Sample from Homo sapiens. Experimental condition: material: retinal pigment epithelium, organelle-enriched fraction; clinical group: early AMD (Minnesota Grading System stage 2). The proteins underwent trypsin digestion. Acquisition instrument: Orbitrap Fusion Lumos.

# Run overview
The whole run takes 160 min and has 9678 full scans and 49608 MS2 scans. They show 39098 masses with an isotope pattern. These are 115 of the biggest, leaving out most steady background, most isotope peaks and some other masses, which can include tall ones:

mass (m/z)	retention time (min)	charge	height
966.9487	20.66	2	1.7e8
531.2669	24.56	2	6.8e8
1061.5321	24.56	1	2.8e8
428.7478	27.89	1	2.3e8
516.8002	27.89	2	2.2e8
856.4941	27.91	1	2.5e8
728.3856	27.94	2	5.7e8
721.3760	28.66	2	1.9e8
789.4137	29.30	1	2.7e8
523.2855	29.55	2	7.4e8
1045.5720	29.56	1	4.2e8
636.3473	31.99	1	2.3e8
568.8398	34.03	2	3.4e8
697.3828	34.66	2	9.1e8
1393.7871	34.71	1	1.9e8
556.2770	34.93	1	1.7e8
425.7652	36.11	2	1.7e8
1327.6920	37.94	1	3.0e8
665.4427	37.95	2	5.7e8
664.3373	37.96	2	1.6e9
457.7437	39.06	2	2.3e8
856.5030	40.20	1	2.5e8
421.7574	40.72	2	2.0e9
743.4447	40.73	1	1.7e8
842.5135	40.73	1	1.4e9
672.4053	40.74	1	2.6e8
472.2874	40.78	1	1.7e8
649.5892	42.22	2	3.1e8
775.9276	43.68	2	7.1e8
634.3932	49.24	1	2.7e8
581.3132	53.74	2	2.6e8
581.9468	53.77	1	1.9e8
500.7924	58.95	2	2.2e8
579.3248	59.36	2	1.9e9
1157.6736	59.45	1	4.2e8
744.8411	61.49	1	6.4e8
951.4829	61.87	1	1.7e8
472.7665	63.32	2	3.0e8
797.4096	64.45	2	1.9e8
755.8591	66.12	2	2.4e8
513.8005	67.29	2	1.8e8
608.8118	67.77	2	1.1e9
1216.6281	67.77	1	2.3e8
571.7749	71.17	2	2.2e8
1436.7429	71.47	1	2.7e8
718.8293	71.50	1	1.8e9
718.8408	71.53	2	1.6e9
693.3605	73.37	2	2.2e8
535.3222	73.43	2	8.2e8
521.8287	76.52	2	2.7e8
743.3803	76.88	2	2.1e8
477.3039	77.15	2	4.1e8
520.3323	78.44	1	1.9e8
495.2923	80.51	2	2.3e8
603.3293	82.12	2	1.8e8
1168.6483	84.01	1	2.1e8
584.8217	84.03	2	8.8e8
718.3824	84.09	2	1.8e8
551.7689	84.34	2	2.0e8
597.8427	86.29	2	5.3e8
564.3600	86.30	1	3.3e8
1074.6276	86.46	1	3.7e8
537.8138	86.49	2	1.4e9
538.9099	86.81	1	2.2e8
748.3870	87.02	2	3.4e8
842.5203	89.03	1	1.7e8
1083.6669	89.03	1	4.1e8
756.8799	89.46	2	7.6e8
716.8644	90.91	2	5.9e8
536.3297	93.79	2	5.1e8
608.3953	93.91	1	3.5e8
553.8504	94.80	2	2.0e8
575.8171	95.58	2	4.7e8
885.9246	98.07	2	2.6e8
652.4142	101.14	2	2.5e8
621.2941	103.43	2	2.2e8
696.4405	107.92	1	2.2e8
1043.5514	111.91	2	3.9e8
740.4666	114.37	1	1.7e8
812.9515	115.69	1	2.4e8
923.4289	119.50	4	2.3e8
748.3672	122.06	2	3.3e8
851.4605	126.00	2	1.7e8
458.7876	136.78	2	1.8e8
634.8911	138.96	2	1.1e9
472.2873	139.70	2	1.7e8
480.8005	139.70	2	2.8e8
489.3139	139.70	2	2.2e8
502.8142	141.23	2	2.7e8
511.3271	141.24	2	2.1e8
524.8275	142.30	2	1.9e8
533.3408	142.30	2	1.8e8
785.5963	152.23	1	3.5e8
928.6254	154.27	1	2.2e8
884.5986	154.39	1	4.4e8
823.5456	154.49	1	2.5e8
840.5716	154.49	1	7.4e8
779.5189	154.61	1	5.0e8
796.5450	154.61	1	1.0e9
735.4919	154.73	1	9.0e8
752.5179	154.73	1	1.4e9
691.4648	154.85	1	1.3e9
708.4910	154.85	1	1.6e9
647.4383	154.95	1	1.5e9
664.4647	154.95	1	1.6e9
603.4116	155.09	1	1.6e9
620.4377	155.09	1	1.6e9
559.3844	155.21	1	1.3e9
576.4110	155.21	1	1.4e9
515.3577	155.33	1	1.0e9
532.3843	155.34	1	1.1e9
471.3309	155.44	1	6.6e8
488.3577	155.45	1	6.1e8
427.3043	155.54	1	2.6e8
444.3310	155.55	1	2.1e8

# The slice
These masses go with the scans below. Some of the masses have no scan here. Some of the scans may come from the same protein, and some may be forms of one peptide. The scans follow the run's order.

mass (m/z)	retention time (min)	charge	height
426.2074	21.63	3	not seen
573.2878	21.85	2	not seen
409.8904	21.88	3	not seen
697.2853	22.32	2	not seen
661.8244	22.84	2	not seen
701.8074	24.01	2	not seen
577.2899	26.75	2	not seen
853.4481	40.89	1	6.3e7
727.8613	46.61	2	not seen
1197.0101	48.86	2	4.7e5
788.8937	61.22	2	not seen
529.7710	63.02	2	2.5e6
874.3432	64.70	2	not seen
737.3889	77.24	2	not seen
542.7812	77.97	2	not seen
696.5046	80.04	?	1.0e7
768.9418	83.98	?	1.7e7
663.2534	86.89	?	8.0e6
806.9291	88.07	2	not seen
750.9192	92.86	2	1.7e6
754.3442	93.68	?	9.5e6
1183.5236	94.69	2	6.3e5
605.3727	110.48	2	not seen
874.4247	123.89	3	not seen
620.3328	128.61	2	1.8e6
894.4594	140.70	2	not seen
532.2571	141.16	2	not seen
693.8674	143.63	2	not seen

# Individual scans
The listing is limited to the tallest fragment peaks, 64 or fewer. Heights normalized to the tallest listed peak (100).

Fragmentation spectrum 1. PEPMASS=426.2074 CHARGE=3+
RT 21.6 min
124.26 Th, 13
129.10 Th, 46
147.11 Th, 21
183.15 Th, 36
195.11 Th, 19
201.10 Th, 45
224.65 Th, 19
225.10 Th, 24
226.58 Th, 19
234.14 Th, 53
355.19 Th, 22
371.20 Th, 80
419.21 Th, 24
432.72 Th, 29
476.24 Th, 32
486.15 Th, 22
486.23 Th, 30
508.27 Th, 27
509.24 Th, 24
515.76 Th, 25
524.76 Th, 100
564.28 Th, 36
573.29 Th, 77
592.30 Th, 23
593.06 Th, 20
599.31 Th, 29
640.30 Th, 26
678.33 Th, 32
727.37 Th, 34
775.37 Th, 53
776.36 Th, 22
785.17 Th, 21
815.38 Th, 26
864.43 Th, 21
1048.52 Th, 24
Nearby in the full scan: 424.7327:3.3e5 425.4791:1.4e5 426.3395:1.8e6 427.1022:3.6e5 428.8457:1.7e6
Proposed peptide: MPPSHQLDHSK - very strong
Protein: Rho GTPase-activating protein 1 (ARHGAP1, Q07960)
Fragment matches: 147.11 = y1+; 234.14 = y2+; 371.20 = y3+; 486.23 = y4+; 599.31 = y5+; 727.37 = y6+; 864.43 = y7+; 432.72 = y7++; 476.24 = y8++; 1048.52 = y9+; 524.76 = y9++; 573.29 = y10++; 129.10 = y1-H2O+; 355.19 = y6-H2O++; 515.76 = y9-H2O++; 564.28 = y10-H2O++; 201.10 = a2+; 195.11 = int(PP); 225.10 = int(SH); 419.21 = int(PPSH)

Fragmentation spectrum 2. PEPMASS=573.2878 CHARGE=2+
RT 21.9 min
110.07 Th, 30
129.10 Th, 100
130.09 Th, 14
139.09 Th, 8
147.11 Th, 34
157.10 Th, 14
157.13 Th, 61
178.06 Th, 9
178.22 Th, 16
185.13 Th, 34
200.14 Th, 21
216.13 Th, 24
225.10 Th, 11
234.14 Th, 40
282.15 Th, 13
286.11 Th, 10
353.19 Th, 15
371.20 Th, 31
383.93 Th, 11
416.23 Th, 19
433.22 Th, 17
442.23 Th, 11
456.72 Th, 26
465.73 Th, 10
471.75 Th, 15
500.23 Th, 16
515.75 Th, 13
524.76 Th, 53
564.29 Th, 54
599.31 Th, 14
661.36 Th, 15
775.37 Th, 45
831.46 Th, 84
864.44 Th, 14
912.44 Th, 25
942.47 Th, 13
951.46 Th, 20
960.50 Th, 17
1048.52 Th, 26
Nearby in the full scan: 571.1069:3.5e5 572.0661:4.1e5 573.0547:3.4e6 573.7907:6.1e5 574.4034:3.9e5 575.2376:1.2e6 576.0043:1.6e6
Compared with scan 1, the neutral mass is about 131.04 Da lighter. Shared peaks include that scan's y1+, y2+, y3+, y5+, y7+, y9+ and y9++.
Proposed peptide: PPSHQLDHSK - very strong
Protein: Rho GTPase-activating protein 1 (ARHGAP1, Q07960)
Fragment matches: 147.11 = y1+; 234.14 = y2+; 371.20 = y3+; 599.31 = y5+; 864.44 = y7+; 951.46 = y8+; 1048.52 = y9+; 524.76 = y9++; 282.15 = b3+; 775.37 = b7+; 912.44 = b8+; 456.72 = b8++; 500.23 = b9++; 129.10 = y1-H2O+; 130.09 = y1-NH3+; 216.13 = y2-H2O+; 353.19 = y3-H2O+; 515.75 = y9-H2O++; 564.29 = p-H2O++; 225.10 = int(SH); 110.07 = Imm-H

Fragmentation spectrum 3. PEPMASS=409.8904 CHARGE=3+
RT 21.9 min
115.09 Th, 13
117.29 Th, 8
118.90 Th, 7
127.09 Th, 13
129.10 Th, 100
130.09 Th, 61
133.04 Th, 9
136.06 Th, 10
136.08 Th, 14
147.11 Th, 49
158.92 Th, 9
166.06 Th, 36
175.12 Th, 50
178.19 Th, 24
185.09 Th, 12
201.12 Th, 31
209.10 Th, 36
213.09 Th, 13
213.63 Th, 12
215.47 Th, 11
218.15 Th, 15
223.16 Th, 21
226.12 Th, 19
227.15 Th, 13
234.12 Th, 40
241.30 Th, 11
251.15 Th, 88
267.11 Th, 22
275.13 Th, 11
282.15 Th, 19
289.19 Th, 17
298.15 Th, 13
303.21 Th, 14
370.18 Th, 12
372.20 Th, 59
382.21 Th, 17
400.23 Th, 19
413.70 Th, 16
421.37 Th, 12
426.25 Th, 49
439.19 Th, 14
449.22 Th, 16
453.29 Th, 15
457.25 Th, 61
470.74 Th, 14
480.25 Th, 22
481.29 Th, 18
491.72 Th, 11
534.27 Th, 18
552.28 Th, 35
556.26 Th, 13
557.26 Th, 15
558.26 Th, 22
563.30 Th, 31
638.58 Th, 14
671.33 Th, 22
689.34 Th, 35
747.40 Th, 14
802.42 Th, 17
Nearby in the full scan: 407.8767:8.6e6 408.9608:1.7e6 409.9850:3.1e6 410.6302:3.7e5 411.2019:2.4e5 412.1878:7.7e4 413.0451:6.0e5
Proposed peptide: LHETALHHAAK - very strong
Protein: Ankyrin repeat and SOCS box protein 13 (ASB13, Q8WXK3)
Fragment matches: 147.11 = y1+; 218.15 = y2+; 289.19 = y3+; 426.25 = y4+; 213.63 = y4++; 563.30 = y5+; 282.15 = y5++; 372.20 = y10+++; 251.15 = b2+; 552.28 = b5+; 802.42 = b7+; 129.10 = y1-H2O+; 130.09 = y1-NH3+; 201.12 = y2-NH3+; 480.25 = y9-H2O++; 534.27 = b5-H2O+; 223.16 = a2+; 439.19 = int(HETA)

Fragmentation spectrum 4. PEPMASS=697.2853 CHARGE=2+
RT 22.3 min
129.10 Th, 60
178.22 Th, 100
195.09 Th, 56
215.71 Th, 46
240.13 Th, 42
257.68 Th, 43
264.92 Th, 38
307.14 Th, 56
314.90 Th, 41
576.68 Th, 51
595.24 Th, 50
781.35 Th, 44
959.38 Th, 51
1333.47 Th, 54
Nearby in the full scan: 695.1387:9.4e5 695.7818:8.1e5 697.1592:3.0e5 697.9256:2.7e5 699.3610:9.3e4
Proposed peptide: HGTEC[+57.0215]TLC[+57.0215]QC[+57.0215]K - strong
Protein: Protein kinase C-binding protein NELL2 (NELL2, Q99435)
Fragment matches: 307.14 = y2+; 595.24 = y4+; 195.09 = b2+; 959.38 = b8+; 129.10 = y1-H2O+

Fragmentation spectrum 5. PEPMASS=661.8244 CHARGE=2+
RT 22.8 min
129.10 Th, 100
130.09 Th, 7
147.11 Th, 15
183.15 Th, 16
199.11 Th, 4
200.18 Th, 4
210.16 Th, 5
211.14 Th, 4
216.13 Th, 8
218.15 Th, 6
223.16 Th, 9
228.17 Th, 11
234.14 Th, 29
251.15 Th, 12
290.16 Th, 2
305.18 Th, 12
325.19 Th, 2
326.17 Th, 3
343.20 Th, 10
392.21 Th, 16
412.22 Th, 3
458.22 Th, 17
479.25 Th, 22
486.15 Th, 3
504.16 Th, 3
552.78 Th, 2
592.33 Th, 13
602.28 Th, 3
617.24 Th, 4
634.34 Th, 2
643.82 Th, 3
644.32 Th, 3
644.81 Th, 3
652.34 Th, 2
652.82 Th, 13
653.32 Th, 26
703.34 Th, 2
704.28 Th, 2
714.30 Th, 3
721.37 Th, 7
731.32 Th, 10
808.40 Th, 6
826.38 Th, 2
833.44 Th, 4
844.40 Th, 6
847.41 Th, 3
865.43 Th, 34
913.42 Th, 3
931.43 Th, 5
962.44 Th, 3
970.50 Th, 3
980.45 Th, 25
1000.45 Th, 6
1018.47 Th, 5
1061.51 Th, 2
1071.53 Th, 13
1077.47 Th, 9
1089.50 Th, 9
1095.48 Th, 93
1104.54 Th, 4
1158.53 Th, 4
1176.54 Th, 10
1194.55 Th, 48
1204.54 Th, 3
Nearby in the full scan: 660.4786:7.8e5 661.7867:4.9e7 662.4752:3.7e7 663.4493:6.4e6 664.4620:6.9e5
Proposed peptide: KVDDGSELSSASK - very strong
Protein: Medium-wave-sensitive opsin 2 (OPN1MW2, P0DN77) (or a close relative)
Fragment matches: 147.11 = y1+; 234.14 = y2+; 305.18 = y3+; 392.21 = y4+; 479.25 = y5+; 592.33 = y6+; 721.37 = y7+; 808.40 = y8+; 865.43 = y9+; 980.45 = y10+; 1095.48 = y11+; 1194.55 = y12+; 228.17 = b2+; 343.20 = b3+; 458.22 = b4+; 731.32 = b7+; 844.40 = b8+; 931.43 = b9+; 1018.47 = b10+; 1089.50 = b11+; 1176.54 = b12+; 129.10 = y1-H2O+; 130.09 = y1-NH3+; 216.13 = y2-H2O+; 847.41 = y9-H2O+; 962.44 = y10-H2O+; 1077.47 = y11-H2O+; 210.16 = b2-H2O+; 211.14 = b2-NH3+; 325.19 = b3-H2O+; 326.17 = b3-NH3+; 714.30 = b7-NH3+; 913.42 = b9-H2O+; 1000.45 = b10-H2O+; 1158.53 = b12-H2O+; 200.18 = a2+; 1061.51 = a11+; 652.82 = p-H2O++; 653.32 = p-NH3++
Likely also present: HLTHAQSTLDAK (2+), giving 218.15 = y2+; 251.15 = b2+; 634.34 = y6+; 833.44 = y8+; 970.50 = y9+; 1104.54 = b10+

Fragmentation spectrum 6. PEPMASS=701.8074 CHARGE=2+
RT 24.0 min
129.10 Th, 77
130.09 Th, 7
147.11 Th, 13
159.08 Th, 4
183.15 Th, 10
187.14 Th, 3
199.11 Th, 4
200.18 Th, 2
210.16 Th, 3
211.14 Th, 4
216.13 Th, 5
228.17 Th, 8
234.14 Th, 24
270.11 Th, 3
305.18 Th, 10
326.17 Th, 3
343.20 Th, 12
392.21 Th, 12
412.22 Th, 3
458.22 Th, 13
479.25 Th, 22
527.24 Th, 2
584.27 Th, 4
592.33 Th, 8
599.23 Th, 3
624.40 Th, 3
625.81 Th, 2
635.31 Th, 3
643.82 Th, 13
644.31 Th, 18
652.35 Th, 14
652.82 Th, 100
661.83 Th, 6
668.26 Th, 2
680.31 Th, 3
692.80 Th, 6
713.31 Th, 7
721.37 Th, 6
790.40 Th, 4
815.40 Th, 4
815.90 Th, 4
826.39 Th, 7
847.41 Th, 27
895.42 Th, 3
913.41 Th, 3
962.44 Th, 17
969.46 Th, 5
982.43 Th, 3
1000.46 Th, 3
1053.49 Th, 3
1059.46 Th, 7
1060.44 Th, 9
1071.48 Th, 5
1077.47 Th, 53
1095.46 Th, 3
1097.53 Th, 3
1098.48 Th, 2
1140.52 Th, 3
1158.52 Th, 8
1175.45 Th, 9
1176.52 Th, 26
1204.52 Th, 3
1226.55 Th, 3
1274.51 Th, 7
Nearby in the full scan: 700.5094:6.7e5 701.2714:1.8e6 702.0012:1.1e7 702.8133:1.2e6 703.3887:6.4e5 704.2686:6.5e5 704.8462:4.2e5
Relative to scan 5, this peptide measures about 79.97 Da heavier. Recurring here: scan 5's b4+, y1+, y2+, y3+, y4+, y5+, y6+ and y7+. Moved by the same mass: scan 5's y11+ to 1175.45, y12+ to 1274.51.
Proposed peptide: KVDDGS[+79.9663]ELSSASK - very strong
Protein: Medium-wave-sensitive opsin 2 (OPN1MW2, P0DN77) (or a close relative)
Fragment matches: 147.11 = y1+; 234.14 = y2+; 305.18 = y3+; 392.21 = y4+; 479.25 = y5+; 592.33 = y6+; 721.37 = y7+; 1175.45 = y11+; 1274.51 = y12+; 228.17 = b2+; 343.20 = b3+; 458.22 = b4+; 129.10 = y1-H2O+; 130.09 = y1-NH3+; 216.13 = y2-H2O+; 790.40 = y8-H3PO4+; 847.41 = y9-H3PO4+; 962.44 = y10-H3PO4+; 1077.47 = y11-H3PO4+; 210.16 = b2-H2O+; 211.14 = b2-NH3+; 326.17 = b3-NH3+; 584.27 = b6-H3PO4+; 713.31 = b7-H3PO4+; 826.39 = b8-H3PO4+; 1000.46 = b10-H3PO4+; 1158.52 = b12-H3PO4+; 200.18 = a2+; 652.82 = p-H3PO4++; 692.80 = p-H2O++; 159.08 = int(SA)

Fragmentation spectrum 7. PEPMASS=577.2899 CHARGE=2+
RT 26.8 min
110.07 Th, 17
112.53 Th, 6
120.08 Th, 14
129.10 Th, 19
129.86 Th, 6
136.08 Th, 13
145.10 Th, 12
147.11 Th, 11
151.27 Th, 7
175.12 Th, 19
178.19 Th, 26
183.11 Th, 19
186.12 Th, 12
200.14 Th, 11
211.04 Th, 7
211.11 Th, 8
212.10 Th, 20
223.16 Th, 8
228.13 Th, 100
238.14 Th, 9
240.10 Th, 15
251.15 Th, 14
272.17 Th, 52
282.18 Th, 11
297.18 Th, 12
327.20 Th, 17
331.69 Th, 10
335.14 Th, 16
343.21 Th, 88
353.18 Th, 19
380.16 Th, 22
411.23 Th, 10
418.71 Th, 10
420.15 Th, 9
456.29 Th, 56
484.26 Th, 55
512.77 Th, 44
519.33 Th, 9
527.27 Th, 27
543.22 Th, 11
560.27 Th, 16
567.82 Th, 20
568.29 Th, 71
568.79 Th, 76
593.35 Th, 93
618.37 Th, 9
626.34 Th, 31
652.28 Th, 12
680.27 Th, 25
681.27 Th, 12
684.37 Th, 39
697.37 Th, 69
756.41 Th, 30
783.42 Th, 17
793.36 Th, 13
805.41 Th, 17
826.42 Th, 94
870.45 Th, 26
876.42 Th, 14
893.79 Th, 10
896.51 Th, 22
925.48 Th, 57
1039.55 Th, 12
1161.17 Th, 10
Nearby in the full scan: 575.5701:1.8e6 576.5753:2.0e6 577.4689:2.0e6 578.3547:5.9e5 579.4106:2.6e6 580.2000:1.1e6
Proposed peptide: EGPNYHIAPR - very strong
Protein: Medium-wave-sensitive opsin 2 (OPN1MW2, P0DN77) (or a close relative)
Fragment matches: 175.12 = y1+; 272.17 = y2+; 343.21 = y3+; 456.29 = y4+; 593.35 = y5+; 297.18 = y5++; 756.41 = y6+; 870.45 = y7+; 484.26 = y8++; 512.77 = y9++; 380.16 = b4-H2O+; 543.22 = b5-H2O+; 680.27 = b6-H2O+; 793.36 = b7-H2O+; 212.10 = int(PN); 223.16 = int(HI-CO); 251.15 = int(HI); 282.18 = int(IAP); 110.07 = Imm-H; 136.08 = Imm-Y

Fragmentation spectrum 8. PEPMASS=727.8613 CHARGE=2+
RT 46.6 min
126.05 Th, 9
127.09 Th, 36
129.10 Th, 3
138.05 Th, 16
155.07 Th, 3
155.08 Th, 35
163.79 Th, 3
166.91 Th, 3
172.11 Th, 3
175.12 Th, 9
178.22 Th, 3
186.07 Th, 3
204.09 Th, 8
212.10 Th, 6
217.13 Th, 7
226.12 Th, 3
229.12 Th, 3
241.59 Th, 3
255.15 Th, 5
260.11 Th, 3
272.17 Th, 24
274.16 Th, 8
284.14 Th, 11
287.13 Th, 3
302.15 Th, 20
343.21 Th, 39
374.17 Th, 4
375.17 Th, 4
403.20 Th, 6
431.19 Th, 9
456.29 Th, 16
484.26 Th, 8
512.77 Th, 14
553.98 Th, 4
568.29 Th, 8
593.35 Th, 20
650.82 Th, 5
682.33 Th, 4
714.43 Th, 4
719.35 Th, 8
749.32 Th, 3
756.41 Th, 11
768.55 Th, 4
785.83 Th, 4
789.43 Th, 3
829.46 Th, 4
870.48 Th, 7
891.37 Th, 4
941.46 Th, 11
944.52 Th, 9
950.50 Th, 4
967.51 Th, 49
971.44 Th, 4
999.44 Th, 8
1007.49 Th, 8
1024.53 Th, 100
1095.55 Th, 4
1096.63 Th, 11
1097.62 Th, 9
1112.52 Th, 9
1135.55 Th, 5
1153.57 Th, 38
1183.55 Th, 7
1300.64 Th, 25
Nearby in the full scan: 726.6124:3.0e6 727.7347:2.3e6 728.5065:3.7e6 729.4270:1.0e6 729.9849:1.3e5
Relative to scan 7, this peptide measures about 301.14 Da heavier. The peaks in common include scan 7's y1+, y2+, y3+, y4+, y5+, y6+, y8++ and y9++.
Proposed peptide: GPFEGPNYHIAPR - very strong
Protein: Medium-wave-sensitive opsin 2 (OPN1MW2, P0DN77) (or a close relative)
Fragment matches: 175.12 = y1+; 272.17 = y2+; 343.21 = y3+; 456.29 = y4+; 593.35 = y5+; 756.41 = y6+; 967.51 = y8+; 484.26 = y8++; 1024.53 = y9+; 512.77 = y9++; 1153.57 = y10+; 1300.64 = y11+; 155.08 = b2+; 302.15 = b3+; 431.19 = b4+; 999.44 = b9+; 1112.52 = b10+; 1183.55 = b11+; 255.15 = y2-NH3+; 568.29 = y10-H2O++; 284.14 = b3-H2O+; 127.09 = a2+; 274.16 = a3+; 403.20 = a4+; 971.44 = a9+; 719.35 = p-NH3++; 212.10 = int(PN); 374.17 = int(PFE); 375.17 = int(PNY)

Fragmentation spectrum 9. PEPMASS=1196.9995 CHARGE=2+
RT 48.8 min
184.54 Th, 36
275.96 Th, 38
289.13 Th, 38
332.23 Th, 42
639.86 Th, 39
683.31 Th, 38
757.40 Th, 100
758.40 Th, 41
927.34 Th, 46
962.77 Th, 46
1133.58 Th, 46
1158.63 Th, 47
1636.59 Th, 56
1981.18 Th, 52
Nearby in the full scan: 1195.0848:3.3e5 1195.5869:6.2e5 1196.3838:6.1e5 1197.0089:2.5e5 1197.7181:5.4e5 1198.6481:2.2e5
Proposed peptide: GPVYHEYC[+57.0215]EC[+57.0215]PEDPQAWQK - weak
Protein: Protein O-glucosyltransferase 3 (POGLUT3, Q7Z4H8), if the peptide is right
Fragment matches: 757.40 = y6+; 683.31 = b6+; 1636.59 = b13+

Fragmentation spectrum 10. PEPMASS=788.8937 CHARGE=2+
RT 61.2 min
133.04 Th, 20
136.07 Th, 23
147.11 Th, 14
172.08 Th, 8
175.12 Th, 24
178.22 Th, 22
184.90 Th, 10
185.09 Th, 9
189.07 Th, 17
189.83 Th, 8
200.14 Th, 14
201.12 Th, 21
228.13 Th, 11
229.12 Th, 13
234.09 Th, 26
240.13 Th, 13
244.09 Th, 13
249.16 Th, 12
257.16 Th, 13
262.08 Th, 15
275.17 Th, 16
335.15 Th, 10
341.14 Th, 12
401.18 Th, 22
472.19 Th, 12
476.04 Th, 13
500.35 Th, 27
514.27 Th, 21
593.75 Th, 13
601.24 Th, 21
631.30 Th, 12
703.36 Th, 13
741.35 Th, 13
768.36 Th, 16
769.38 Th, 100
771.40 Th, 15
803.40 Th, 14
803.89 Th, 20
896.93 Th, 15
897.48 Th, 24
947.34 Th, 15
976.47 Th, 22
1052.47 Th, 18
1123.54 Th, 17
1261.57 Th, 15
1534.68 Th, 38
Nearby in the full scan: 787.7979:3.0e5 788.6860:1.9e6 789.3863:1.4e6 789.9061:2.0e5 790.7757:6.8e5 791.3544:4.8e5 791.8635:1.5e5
Proposed peptide: NILLM[+15.9949]HAGRYGC[+57.0215]R - moderate
Protein: Contactin-5 (CNTN5, O94779), if the peptide is right
Fragment matches: 175.12 = y1+; 335.15 = y2+; 768.36 = y6+; 976.47 = y8+; 228.13 = b2+; 200.14 = a2+; 133.04 = Imm-C(cam); 136.07 = Imm-Y

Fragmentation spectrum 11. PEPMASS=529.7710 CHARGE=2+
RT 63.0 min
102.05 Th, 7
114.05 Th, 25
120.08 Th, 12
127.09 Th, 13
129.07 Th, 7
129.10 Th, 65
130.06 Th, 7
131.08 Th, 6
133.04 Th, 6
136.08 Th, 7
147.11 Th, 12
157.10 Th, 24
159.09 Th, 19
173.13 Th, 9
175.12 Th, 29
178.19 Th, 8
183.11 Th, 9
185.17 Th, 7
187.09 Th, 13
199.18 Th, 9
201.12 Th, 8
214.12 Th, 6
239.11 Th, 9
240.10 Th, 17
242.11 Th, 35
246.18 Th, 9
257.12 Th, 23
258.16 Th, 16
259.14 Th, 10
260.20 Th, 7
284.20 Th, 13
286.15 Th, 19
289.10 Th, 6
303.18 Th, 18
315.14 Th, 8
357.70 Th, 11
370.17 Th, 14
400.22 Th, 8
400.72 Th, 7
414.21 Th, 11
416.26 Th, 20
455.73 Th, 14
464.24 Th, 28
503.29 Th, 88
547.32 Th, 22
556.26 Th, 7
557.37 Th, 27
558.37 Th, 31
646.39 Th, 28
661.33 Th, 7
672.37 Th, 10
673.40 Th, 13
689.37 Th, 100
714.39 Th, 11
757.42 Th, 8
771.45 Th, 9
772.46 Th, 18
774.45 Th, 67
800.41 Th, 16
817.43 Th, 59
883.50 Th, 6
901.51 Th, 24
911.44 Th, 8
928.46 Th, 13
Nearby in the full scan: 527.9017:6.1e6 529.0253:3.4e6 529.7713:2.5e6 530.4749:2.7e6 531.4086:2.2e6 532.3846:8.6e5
Proposed peptide: [+42.0106]-AQQWSLQR - very strong
Protein: Medium-wave-sensitive opsin 2 (OPN1MW2, P0DN77) (or a close relative)
Fragment matches: 175.12 = y1+; 303.18 = y2+; 416.26 = y3+; 503.29 = y4+; 689.37 = y5+; 817.43 = y6+; 114.05 = b1+; 242.11 = b2+; 370.17 = b3+; 286.15 = y2-NH3+; 800.41 = y6-NH3+; 928.46 = y7-NH3+; 464.24 = y7-H2O++; 214.12 = a2+; 173.13 = int(SL-CO); 183.11 = int(SL-H2O); 201.12 = int(SL); 257.12 = int(QQ); 315.14 = int(QW); 159.09 = Imm-W

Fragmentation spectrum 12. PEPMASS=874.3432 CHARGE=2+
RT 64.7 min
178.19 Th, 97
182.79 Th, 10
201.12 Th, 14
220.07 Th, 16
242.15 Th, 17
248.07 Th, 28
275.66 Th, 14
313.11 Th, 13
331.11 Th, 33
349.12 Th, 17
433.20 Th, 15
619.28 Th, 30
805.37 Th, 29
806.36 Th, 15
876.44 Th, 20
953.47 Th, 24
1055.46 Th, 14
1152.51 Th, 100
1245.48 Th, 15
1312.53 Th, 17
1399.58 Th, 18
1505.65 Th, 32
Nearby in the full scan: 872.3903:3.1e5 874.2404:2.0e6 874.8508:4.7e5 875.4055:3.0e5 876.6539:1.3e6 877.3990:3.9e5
Proposed peptide: C[+57.0215]STSC[+57.0215]PSYWWNGDK - very strong
Protein: Succinate dehydrogenase [ubiquinone] iron-sulfur subunit, mitochondrial (SDHB, P21912)
Fragment matches: 433.20 = y4+; 619.28 = y5+; 805.37 = y6+; 1055.46 = y8+; 1152.51 = y9+; 1312.53 = y10+; 1399.58 = y11+; 248.07 = b2+; 349.12 = b3+; 331.11 = b3-H2O+; 220.07 = a2+

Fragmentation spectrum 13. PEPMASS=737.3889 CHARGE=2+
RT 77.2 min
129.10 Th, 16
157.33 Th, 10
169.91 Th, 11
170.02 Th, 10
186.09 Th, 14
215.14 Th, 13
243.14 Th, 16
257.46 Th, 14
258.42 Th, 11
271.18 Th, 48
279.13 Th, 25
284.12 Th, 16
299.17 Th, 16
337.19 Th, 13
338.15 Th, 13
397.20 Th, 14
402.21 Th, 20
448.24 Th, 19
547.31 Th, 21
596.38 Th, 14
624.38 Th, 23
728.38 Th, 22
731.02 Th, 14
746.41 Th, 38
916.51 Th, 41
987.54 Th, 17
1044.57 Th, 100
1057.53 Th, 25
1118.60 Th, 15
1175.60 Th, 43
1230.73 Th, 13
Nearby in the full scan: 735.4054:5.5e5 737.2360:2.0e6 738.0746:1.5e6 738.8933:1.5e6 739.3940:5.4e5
Proposed peptide: GAGLMGAGIAQVSVDK - very strong
Protein: Trifunctional enzyme subunit alpha, mitochondrial (HADHA, P40939)
Fragment matches: 448.24 = y4+; 547.31 = y5+; 746.41 = y7+; 916.51 = y9+; 987.54 = y10+; 1044.57 = y11+; 1175.60 = y12+; 186.09 = b3+; 299.17 = b4+; 728.38 = b9+; 129.10 = y1-H2O+; 271.18 = a4+

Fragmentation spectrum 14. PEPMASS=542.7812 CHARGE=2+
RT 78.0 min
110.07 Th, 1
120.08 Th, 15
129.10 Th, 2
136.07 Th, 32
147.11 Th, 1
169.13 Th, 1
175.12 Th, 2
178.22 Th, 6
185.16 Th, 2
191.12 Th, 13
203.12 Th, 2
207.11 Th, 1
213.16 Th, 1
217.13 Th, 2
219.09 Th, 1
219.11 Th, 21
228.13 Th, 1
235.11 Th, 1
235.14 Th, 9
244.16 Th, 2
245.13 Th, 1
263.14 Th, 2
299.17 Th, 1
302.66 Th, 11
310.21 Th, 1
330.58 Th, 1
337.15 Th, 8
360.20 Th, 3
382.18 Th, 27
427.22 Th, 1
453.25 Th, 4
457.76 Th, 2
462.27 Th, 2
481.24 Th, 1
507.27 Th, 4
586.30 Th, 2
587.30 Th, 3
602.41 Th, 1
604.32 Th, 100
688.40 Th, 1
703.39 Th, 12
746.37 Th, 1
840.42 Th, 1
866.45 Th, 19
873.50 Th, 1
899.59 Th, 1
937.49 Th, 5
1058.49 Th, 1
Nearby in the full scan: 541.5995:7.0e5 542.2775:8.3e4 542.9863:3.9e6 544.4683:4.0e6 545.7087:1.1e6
Proposed peptide: FAYVPFGAGR - very strong
Protein: Lanosterol 14-alpha demethylase (CYP51A1, Q16850)
Fragment matches: 175.12 = y1+; 360.20 = y4+; 507.27 = y5+; 604.32 = y6+; 302.66 = y6++; 703.39 = y7+; 866.45 = y8+; 937.49 = y9+; 219.11 = b2+; 382.18 = b3+; 481.24 = b4+; 587.30 = y6-NH3+; 191.12 = a2+; 453.25 = a4+; 217.13 = int(PF-CO); 235.11 = int(AY); 235.14 = int(YV-CO); 245.13 = int(PF); 263.14 = int(YV); 120.08 = Imm-F; 136.07 = Imm-Y

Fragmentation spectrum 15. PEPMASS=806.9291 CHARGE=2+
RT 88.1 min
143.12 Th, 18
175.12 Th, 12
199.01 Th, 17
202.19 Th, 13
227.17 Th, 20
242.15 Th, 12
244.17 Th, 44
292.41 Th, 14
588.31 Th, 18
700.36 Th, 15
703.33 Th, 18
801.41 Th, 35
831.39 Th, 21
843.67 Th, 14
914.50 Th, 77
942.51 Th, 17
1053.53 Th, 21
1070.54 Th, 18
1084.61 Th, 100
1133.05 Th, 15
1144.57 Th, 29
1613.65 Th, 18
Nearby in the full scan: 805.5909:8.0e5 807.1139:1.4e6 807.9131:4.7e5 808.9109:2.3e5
Proposed peptide: LLLEEALQDSPQTR - strong
Protein: DCC-interacting protein 13-beta (APPL2, Q8NEU8)
Fragment matches: 175.12 = y1+; 588.31 = y5+; 703.33 = y6+; 831.39 = y7+; 1144.57 = y10+; 227.17 = b2+

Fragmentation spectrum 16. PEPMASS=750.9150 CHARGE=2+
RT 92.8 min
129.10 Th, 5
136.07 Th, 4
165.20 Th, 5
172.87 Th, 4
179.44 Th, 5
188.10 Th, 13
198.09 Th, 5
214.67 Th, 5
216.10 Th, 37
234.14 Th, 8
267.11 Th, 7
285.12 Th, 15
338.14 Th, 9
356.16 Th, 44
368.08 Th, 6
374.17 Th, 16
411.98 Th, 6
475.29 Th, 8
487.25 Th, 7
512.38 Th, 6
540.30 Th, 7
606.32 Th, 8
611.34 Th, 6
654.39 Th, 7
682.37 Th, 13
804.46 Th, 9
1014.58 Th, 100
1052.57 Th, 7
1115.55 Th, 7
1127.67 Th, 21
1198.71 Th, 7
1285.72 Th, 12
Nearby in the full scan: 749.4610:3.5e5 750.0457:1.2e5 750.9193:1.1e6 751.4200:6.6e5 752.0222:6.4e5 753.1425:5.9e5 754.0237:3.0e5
Proposed peptide: NTSALPISEIAAVSK - very strong
Protein: Trifunctional enzyme subunit alpha, mitochondrial (HADHA, P40939)
Fragment matches: 234.14 = y2+; 475.29 = y5+; 1014.58 = y10+; 1127.67 = y11+; 1198.71 = y12+; 1285.72 = y13+; 216.10 = b2+; 374.17 = b4+; 487.25 = b5+; 129.10 = y1-H2O+; 198.09 = b2-H2O+; 285.12 = b3-H2O+; 356.16 = b4-H2O+; 188.10 = a2+; 540.30 = int(PISEI); 611.34 = int(PISEIA)

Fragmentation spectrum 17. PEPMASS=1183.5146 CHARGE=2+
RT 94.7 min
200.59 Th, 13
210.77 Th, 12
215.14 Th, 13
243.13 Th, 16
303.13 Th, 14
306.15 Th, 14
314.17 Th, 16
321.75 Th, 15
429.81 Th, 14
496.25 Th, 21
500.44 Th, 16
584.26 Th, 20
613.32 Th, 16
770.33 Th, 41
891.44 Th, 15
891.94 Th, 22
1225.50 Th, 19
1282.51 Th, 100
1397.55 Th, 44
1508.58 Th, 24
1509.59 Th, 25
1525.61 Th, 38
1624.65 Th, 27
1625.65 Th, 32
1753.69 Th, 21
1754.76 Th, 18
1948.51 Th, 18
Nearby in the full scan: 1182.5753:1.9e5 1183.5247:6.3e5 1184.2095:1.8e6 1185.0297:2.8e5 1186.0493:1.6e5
Proposed peptide: ELAAEVEVQDGPNEDGEMFMR - very strong
Protein: Cytochrome c1, heme protein, mitochondrial (CYC1, P08574)
Fragment matches: 306.15 = y2+; 584.26 = y4+; 770.33 = y6+; 1225.50 = y10+; 1282.51 = y11+; 1397.55 = y12+; 1525.61 = y13+; 1624.65 = y14+; 1753.69 = y15+; 243.13 = b2+; 314.17 = b3+; 613.32 = b6+; 1508.58 = y13-NH3+; 496.25 = b5-H2O+; 215.14 = a2+; 1509.59 = y13-NH3+ isotope; 1625.65 = y14+ isotope

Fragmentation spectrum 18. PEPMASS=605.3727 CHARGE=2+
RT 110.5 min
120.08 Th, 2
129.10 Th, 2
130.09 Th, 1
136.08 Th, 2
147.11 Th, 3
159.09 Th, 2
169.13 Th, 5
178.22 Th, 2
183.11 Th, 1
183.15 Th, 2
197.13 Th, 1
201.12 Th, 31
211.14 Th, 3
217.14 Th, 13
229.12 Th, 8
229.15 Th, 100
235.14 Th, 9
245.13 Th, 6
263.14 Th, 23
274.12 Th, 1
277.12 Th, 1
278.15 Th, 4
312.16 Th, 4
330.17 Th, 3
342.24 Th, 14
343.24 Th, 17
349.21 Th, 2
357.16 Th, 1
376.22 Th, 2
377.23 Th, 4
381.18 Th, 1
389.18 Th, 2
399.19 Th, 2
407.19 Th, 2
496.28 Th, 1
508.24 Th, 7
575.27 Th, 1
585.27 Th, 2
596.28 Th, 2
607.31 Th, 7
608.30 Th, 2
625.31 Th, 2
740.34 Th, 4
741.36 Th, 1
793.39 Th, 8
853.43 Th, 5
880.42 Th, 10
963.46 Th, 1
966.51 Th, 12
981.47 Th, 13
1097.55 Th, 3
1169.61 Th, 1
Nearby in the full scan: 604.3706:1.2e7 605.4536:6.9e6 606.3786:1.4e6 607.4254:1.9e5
Proposed peptide: not identified
Some peaks fit a peptide that may have been co-isolated: DLTSWVTEMK (2+), giving 147.11 = y1+; 229.12 = b2+; 278.15 = y2+; 330.17 = b3+; 407.19 = y3+; 508.24 = y4+; 607.31 = y5+; 793.39 = y6+; 880.42 = y7+; 981.47 = y8+

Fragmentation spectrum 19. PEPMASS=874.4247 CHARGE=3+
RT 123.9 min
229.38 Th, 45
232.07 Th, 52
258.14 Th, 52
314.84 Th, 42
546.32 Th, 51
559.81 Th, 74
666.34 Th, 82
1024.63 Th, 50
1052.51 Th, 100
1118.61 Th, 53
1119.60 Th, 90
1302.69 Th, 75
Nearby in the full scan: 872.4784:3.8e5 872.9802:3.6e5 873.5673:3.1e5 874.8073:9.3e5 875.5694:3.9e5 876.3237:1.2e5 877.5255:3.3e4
Proposed peptide: C[+57.0215]AVGSILSEGEESPSPELIDLYQK - weak
Protein: Testis-expressed protein 264 (TEX264, Q9Y6I9), if the peptide is right
Fragment matches: 666.34 = y5+; 1118.61 = y9+; 559.81 = y9++; 1302.69 = y11+; 232.07 = b2+; 258.14 = y2-NH3+

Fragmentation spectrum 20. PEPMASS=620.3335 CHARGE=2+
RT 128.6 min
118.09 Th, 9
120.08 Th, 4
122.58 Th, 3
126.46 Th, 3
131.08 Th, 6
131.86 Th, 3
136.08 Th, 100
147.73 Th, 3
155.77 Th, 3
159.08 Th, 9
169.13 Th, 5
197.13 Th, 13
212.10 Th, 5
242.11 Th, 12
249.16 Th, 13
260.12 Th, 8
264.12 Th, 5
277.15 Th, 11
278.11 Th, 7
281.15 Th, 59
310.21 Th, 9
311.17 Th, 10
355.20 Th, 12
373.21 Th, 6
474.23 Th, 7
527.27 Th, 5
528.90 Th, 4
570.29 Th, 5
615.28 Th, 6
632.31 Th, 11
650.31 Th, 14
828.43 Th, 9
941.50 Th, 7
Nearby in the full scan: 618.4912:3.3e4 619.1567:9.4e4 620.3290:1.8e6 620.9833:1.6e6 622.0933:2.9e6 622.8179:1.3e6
Proposed peptide: SATIYNPVIYV - very strong
Protein: Medium-wave-sensitive opsin 2 (OPN1MW2, P0DN77) (or a close relative)
Fragment matches: 118.09 = y1+; 281.15 = y2+; 159.08 = b2+; 260.12 = b3+; 373.21 = b4+; 650.31 = b6+; 242.11 = b3-H2O+; 355.20 = b4-H2O+; 828.43 = b8-H2O+; 941.50 = b9-H2O+; 131.08 = a2+; 169.13 = int(PV-CO); 197.13 = int(PV); 212.10 = int(NP); 249.16 = int(IY-CO); 277.15 = int(IY); 278.11 = int(YN); 310.21 = int(PVI); 311.17 = int(NPV); 474.23 = int(YNPV); 136.08 = Imm-Y

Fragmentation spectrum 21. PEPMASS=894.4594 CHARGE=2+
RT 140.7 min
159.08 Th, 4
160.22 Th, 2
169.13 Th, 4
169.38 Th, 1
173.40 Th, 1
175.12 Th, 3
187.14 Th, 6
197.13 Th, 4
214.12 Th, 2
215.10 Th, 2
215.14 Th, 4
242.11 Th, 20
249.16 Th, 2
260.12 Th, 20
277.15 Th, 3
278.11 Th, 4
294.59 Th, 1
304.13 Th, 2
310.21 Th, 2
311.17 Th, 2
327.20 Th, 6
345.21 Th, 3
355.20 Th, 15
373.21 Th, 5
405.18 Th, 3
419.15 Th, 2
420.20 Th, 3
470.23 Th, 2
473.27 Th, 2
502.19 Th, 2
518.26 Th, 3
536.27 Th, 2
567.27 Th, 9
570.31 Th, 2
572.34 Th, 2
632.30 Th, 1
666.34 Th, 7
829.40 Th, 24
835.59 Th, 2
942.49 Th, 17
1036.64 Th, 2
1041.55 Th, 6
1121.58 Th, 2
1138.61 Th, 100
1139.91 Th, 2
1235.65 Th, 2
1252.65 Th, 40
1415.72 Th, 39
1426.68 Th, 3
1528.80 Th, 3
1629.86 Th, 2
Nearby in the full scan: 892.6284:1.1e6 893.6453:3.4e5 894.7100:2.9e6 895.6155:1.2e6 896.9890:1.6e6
Compared with scan 20, this peptide measures about 548.25 Da heavier. The peaks in common include scan 20's b2+, b3+ and b4+. Moved by the same mass: that scan's y1+ to 666.34 (y5+ here), y2+ to 829.40 (y6+ here).
Proposed peptide: SATIYNPVIYVFMNR - very strong
Protein: Medium-wave-sensitive opsin 2 (OPN1MW2, P0DN77) (or a close relative)
Fragment matches: 175.12 = y1+; 420.20 = y3+; 567.27 = y4+; 666.34 = y5+; 829.40 = y6+; 942.49 = y7+; 1041.55 = y8+; 1138.61 = y9+; 1252.65 = y10+; 1415.72 = y11+; 1528.80 = y12+; 159.08 = b2+; 260.12 = b3+; 373.21 = b4+; 536.27 = b5+; 1121.58 = y9-NH3+; 242.11 = b3-H2O+; 355.20 = b4-H2O+; 518.26 = b5-H2O+; 632.30 = b6-H2O+; 345.21 = a4+; 169.13 = int(PV-CO); 187.14 = int(TI-CO); 197.13 = int(PV); 215.14 = int(TI); 249.16 = int(IY-CO); 277.15 = int(IY); 278.11 = int(YN); 310.21 = int(PVI); 311.17 = int(NPV); 473.27 = int(PVIY); 572.34 = int(PVIYV)

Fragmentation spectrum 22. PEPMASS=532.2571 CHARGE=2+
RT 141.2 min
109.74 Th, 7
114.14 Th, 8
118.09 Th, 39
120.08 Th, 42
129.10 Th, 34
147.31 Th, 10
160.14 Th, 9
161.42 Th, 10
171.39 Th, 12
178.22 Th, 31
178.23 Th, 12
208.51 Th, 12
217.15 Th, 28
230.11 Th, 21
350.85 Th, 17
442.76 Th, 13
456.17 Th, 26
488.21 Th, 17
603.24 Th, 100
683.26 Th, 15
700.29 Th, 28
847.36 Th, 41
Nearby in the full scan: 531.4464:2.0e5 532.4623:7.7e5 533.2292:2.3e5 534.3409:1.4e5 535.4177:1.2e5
Proposed peptide: DPENFPFVV - very strong
Protein: Ras-related protein Rab-7a (RAB7A, P51149)
Fragment matches: 118.09 = y1+; 217.15 = y2+; 456.17 = b4+; 603.24 = b5+; 700.29 = b6+; 847.36 = b7+; 683.26 = b6-NH3+; 488.21 = int(PENF); 120.08 = Imm-F

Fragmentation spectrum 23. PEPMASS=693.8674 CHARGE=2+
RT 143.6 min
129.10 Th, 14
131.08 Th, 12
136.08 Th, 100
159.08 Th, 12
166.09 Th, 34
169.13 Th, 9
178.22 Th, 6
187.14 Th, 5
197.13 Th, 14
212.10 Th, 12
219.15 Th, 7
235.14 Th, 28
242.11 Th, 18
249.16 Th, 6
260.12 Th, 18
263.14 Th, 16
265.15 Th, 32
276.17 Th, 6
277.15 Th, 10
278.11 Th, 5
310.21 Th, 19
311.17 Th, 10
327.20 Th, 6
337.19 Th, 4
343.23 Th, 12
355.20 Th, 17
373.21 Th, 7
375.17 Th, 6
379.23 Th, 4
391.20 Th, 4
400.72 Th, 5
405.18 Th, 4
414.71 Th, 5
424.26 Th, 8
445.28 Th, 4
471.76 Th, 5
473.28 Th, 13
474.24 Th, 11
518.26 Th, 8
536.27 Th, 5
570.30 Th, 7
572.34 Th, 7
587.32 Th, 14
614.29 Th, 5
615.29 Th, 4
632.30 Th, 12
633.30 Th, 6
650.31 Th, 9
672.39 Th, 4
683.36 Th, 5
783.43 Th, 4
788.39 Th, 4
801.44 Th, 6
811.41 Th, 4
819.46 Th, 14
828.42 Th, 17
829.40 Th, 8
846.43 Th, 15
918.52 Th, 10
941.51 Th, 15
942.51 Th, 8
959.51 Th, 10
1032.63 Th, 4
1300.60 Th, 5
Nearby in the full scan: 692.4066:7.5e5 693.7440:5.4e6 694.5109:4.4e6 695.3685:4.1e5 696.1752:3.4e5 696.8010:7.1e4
Relative to scan 20, the neutral mass is about 147.07 Da heavier. Recurring here: scan 20's b2+, b3+, b4+ and b6+. Shifted by that mass: that scan's y1+ to 265.15 (y2+ here).
Proposed peptide: SATIYNPVIYVF - very strong
Protein: Medium-wave-sensitive opsin 2 (OPN1MW2, P0DN77) (or a close relative)
Fragment matches: 166.09 = y1+; 265.15 = y2+; 159.08 = b2+; 260.12 = b3+; 373.21 = b4+; 536.27 = b5+; 650.31 = b6+; 846.43 = b8+; 959.51 = b9+; 242.11 = b3-H2O+; 355.20 = b4-H2O+; 518.26 = b5-H2O+; 632.30 = b6-H2O+; 828.42 = b8-H2O+; 829.40 = b8-NH3+; 941.51 = b9-H2O+; 131.08 = a2+; 169.13 = int(PV-CO); 197.13 = int(PV); 212.10 = int(NP); 235.14 = int(YV-CO); 249.16 = int(IY-CO); 263.14 = int(YV); 277.15 = int(IY); 278.11 = int(YN); 310.21 = int(PVI); 311.17 = int(NPV); 375.17 = int(YNP); 391.20 = int(IYN); 473.28 = int(PVIY); 474.24 = int(YNPV); 572.34 = int(PVIYV); 136.08 = Imm-Y

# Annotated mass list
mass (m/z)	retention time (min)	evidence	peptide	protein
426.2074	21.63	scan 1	MPPSHQLDHSK	ARHGAP1
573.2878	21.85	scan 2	PPSHQLDHSK	ARHGAP1
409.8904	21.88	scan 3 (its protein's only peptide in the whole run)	LHETALHHAAK	ASB13 (rests on one peptide)
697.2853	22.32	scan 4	HGTEC[+57.0215]TLC[+57.0215]QC[+57.0215]K	NELL2
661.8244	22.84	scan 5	KVDDGSELSSASK	OPN1MW2 (or a close relative)
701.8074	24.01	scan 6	KVDDGS[+79.9663]ELSSASK	OPN1MW2 (or a close relative)
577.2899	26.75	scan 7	EGPNYHIAPR	OPN1MW2 (or a close relative)
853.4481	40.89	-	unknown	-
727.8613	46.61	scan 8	GPFEGPNYHIAPR	OPN1MW2 (or a close relative)
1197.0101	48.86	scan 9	GPVYHEYC[+57.0215]EC[+57.0215]PEDPQAWQK (uncertain)	POGLUT3, if the peptide is right
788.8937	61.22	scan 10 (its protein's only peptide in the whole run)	NILLM[+15.9949]HAGRYGC[+57.0215]R (uncertain)	CNTN5, if the peptide is right (rests on one peptide)
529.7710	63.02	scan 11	[+42.0106]-AQQWSLQR	OPN1MW2 (or a close relative)
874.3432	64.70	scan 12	C[+57.0215]STSC[+57.0215]PSYWWNGDK	SDHB
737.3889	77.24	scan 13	GAGLMGAGIAQVSVDK	HADHA
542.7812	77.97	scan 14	FAYVPFGAGR	CYP51A1
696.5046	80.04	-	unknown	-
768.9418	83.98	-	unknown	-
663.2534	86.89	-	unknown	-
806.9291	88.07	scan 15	LLLEEALQDSPQTR	APPL2
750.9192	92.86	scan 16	NTSALPISEIAAVSK	HADHA
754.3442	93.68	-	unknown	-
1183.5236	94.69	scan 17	ELAAEVEVQDGPNEDGEMFMR	CYC1
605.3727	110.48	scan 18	unknown	-
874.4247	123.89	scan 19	C[+57.0215]AVGSILSEGEESPSPELIDLYQK (uncertain)	TEX264, if the peptide is right
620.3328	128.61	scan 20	SATIYNPVIYV	OPN1MW2 (or a close relative)
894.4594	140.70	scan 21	SATIYNPVIYVFMNR	OPN1MW2 (or a close relative)
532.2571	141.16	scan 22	DPENFPFVV	RAB7A
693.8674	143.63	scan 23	SATIYNPVIYVF	OPN1MW2 (or a close relative)

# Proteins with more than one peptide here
- Scans 1 and 2: 2 peptides of Rho GTPase-activating protein 1 (ARHGAP1, Q07960). These scans cover residues 93-103 of its 439 residues.
- Scans 5, 6, 7, 8, 11, 20, 21 and 23: 7 peptides of Medium-wave-sensitive opsin 2 (OPN1MW2, P0DN77). These scans cover residues 2-9, 38-50, 313-327 and 340-352 of its 364 residues. Each could also come from a close relative.
- Scans 13 and 16: 2 peptides of Trifunctional enzyme subunit alpha, mitochondrial (HADHA, P40939). These scans cover residues 368-383 and 475-489 of its 763 residues.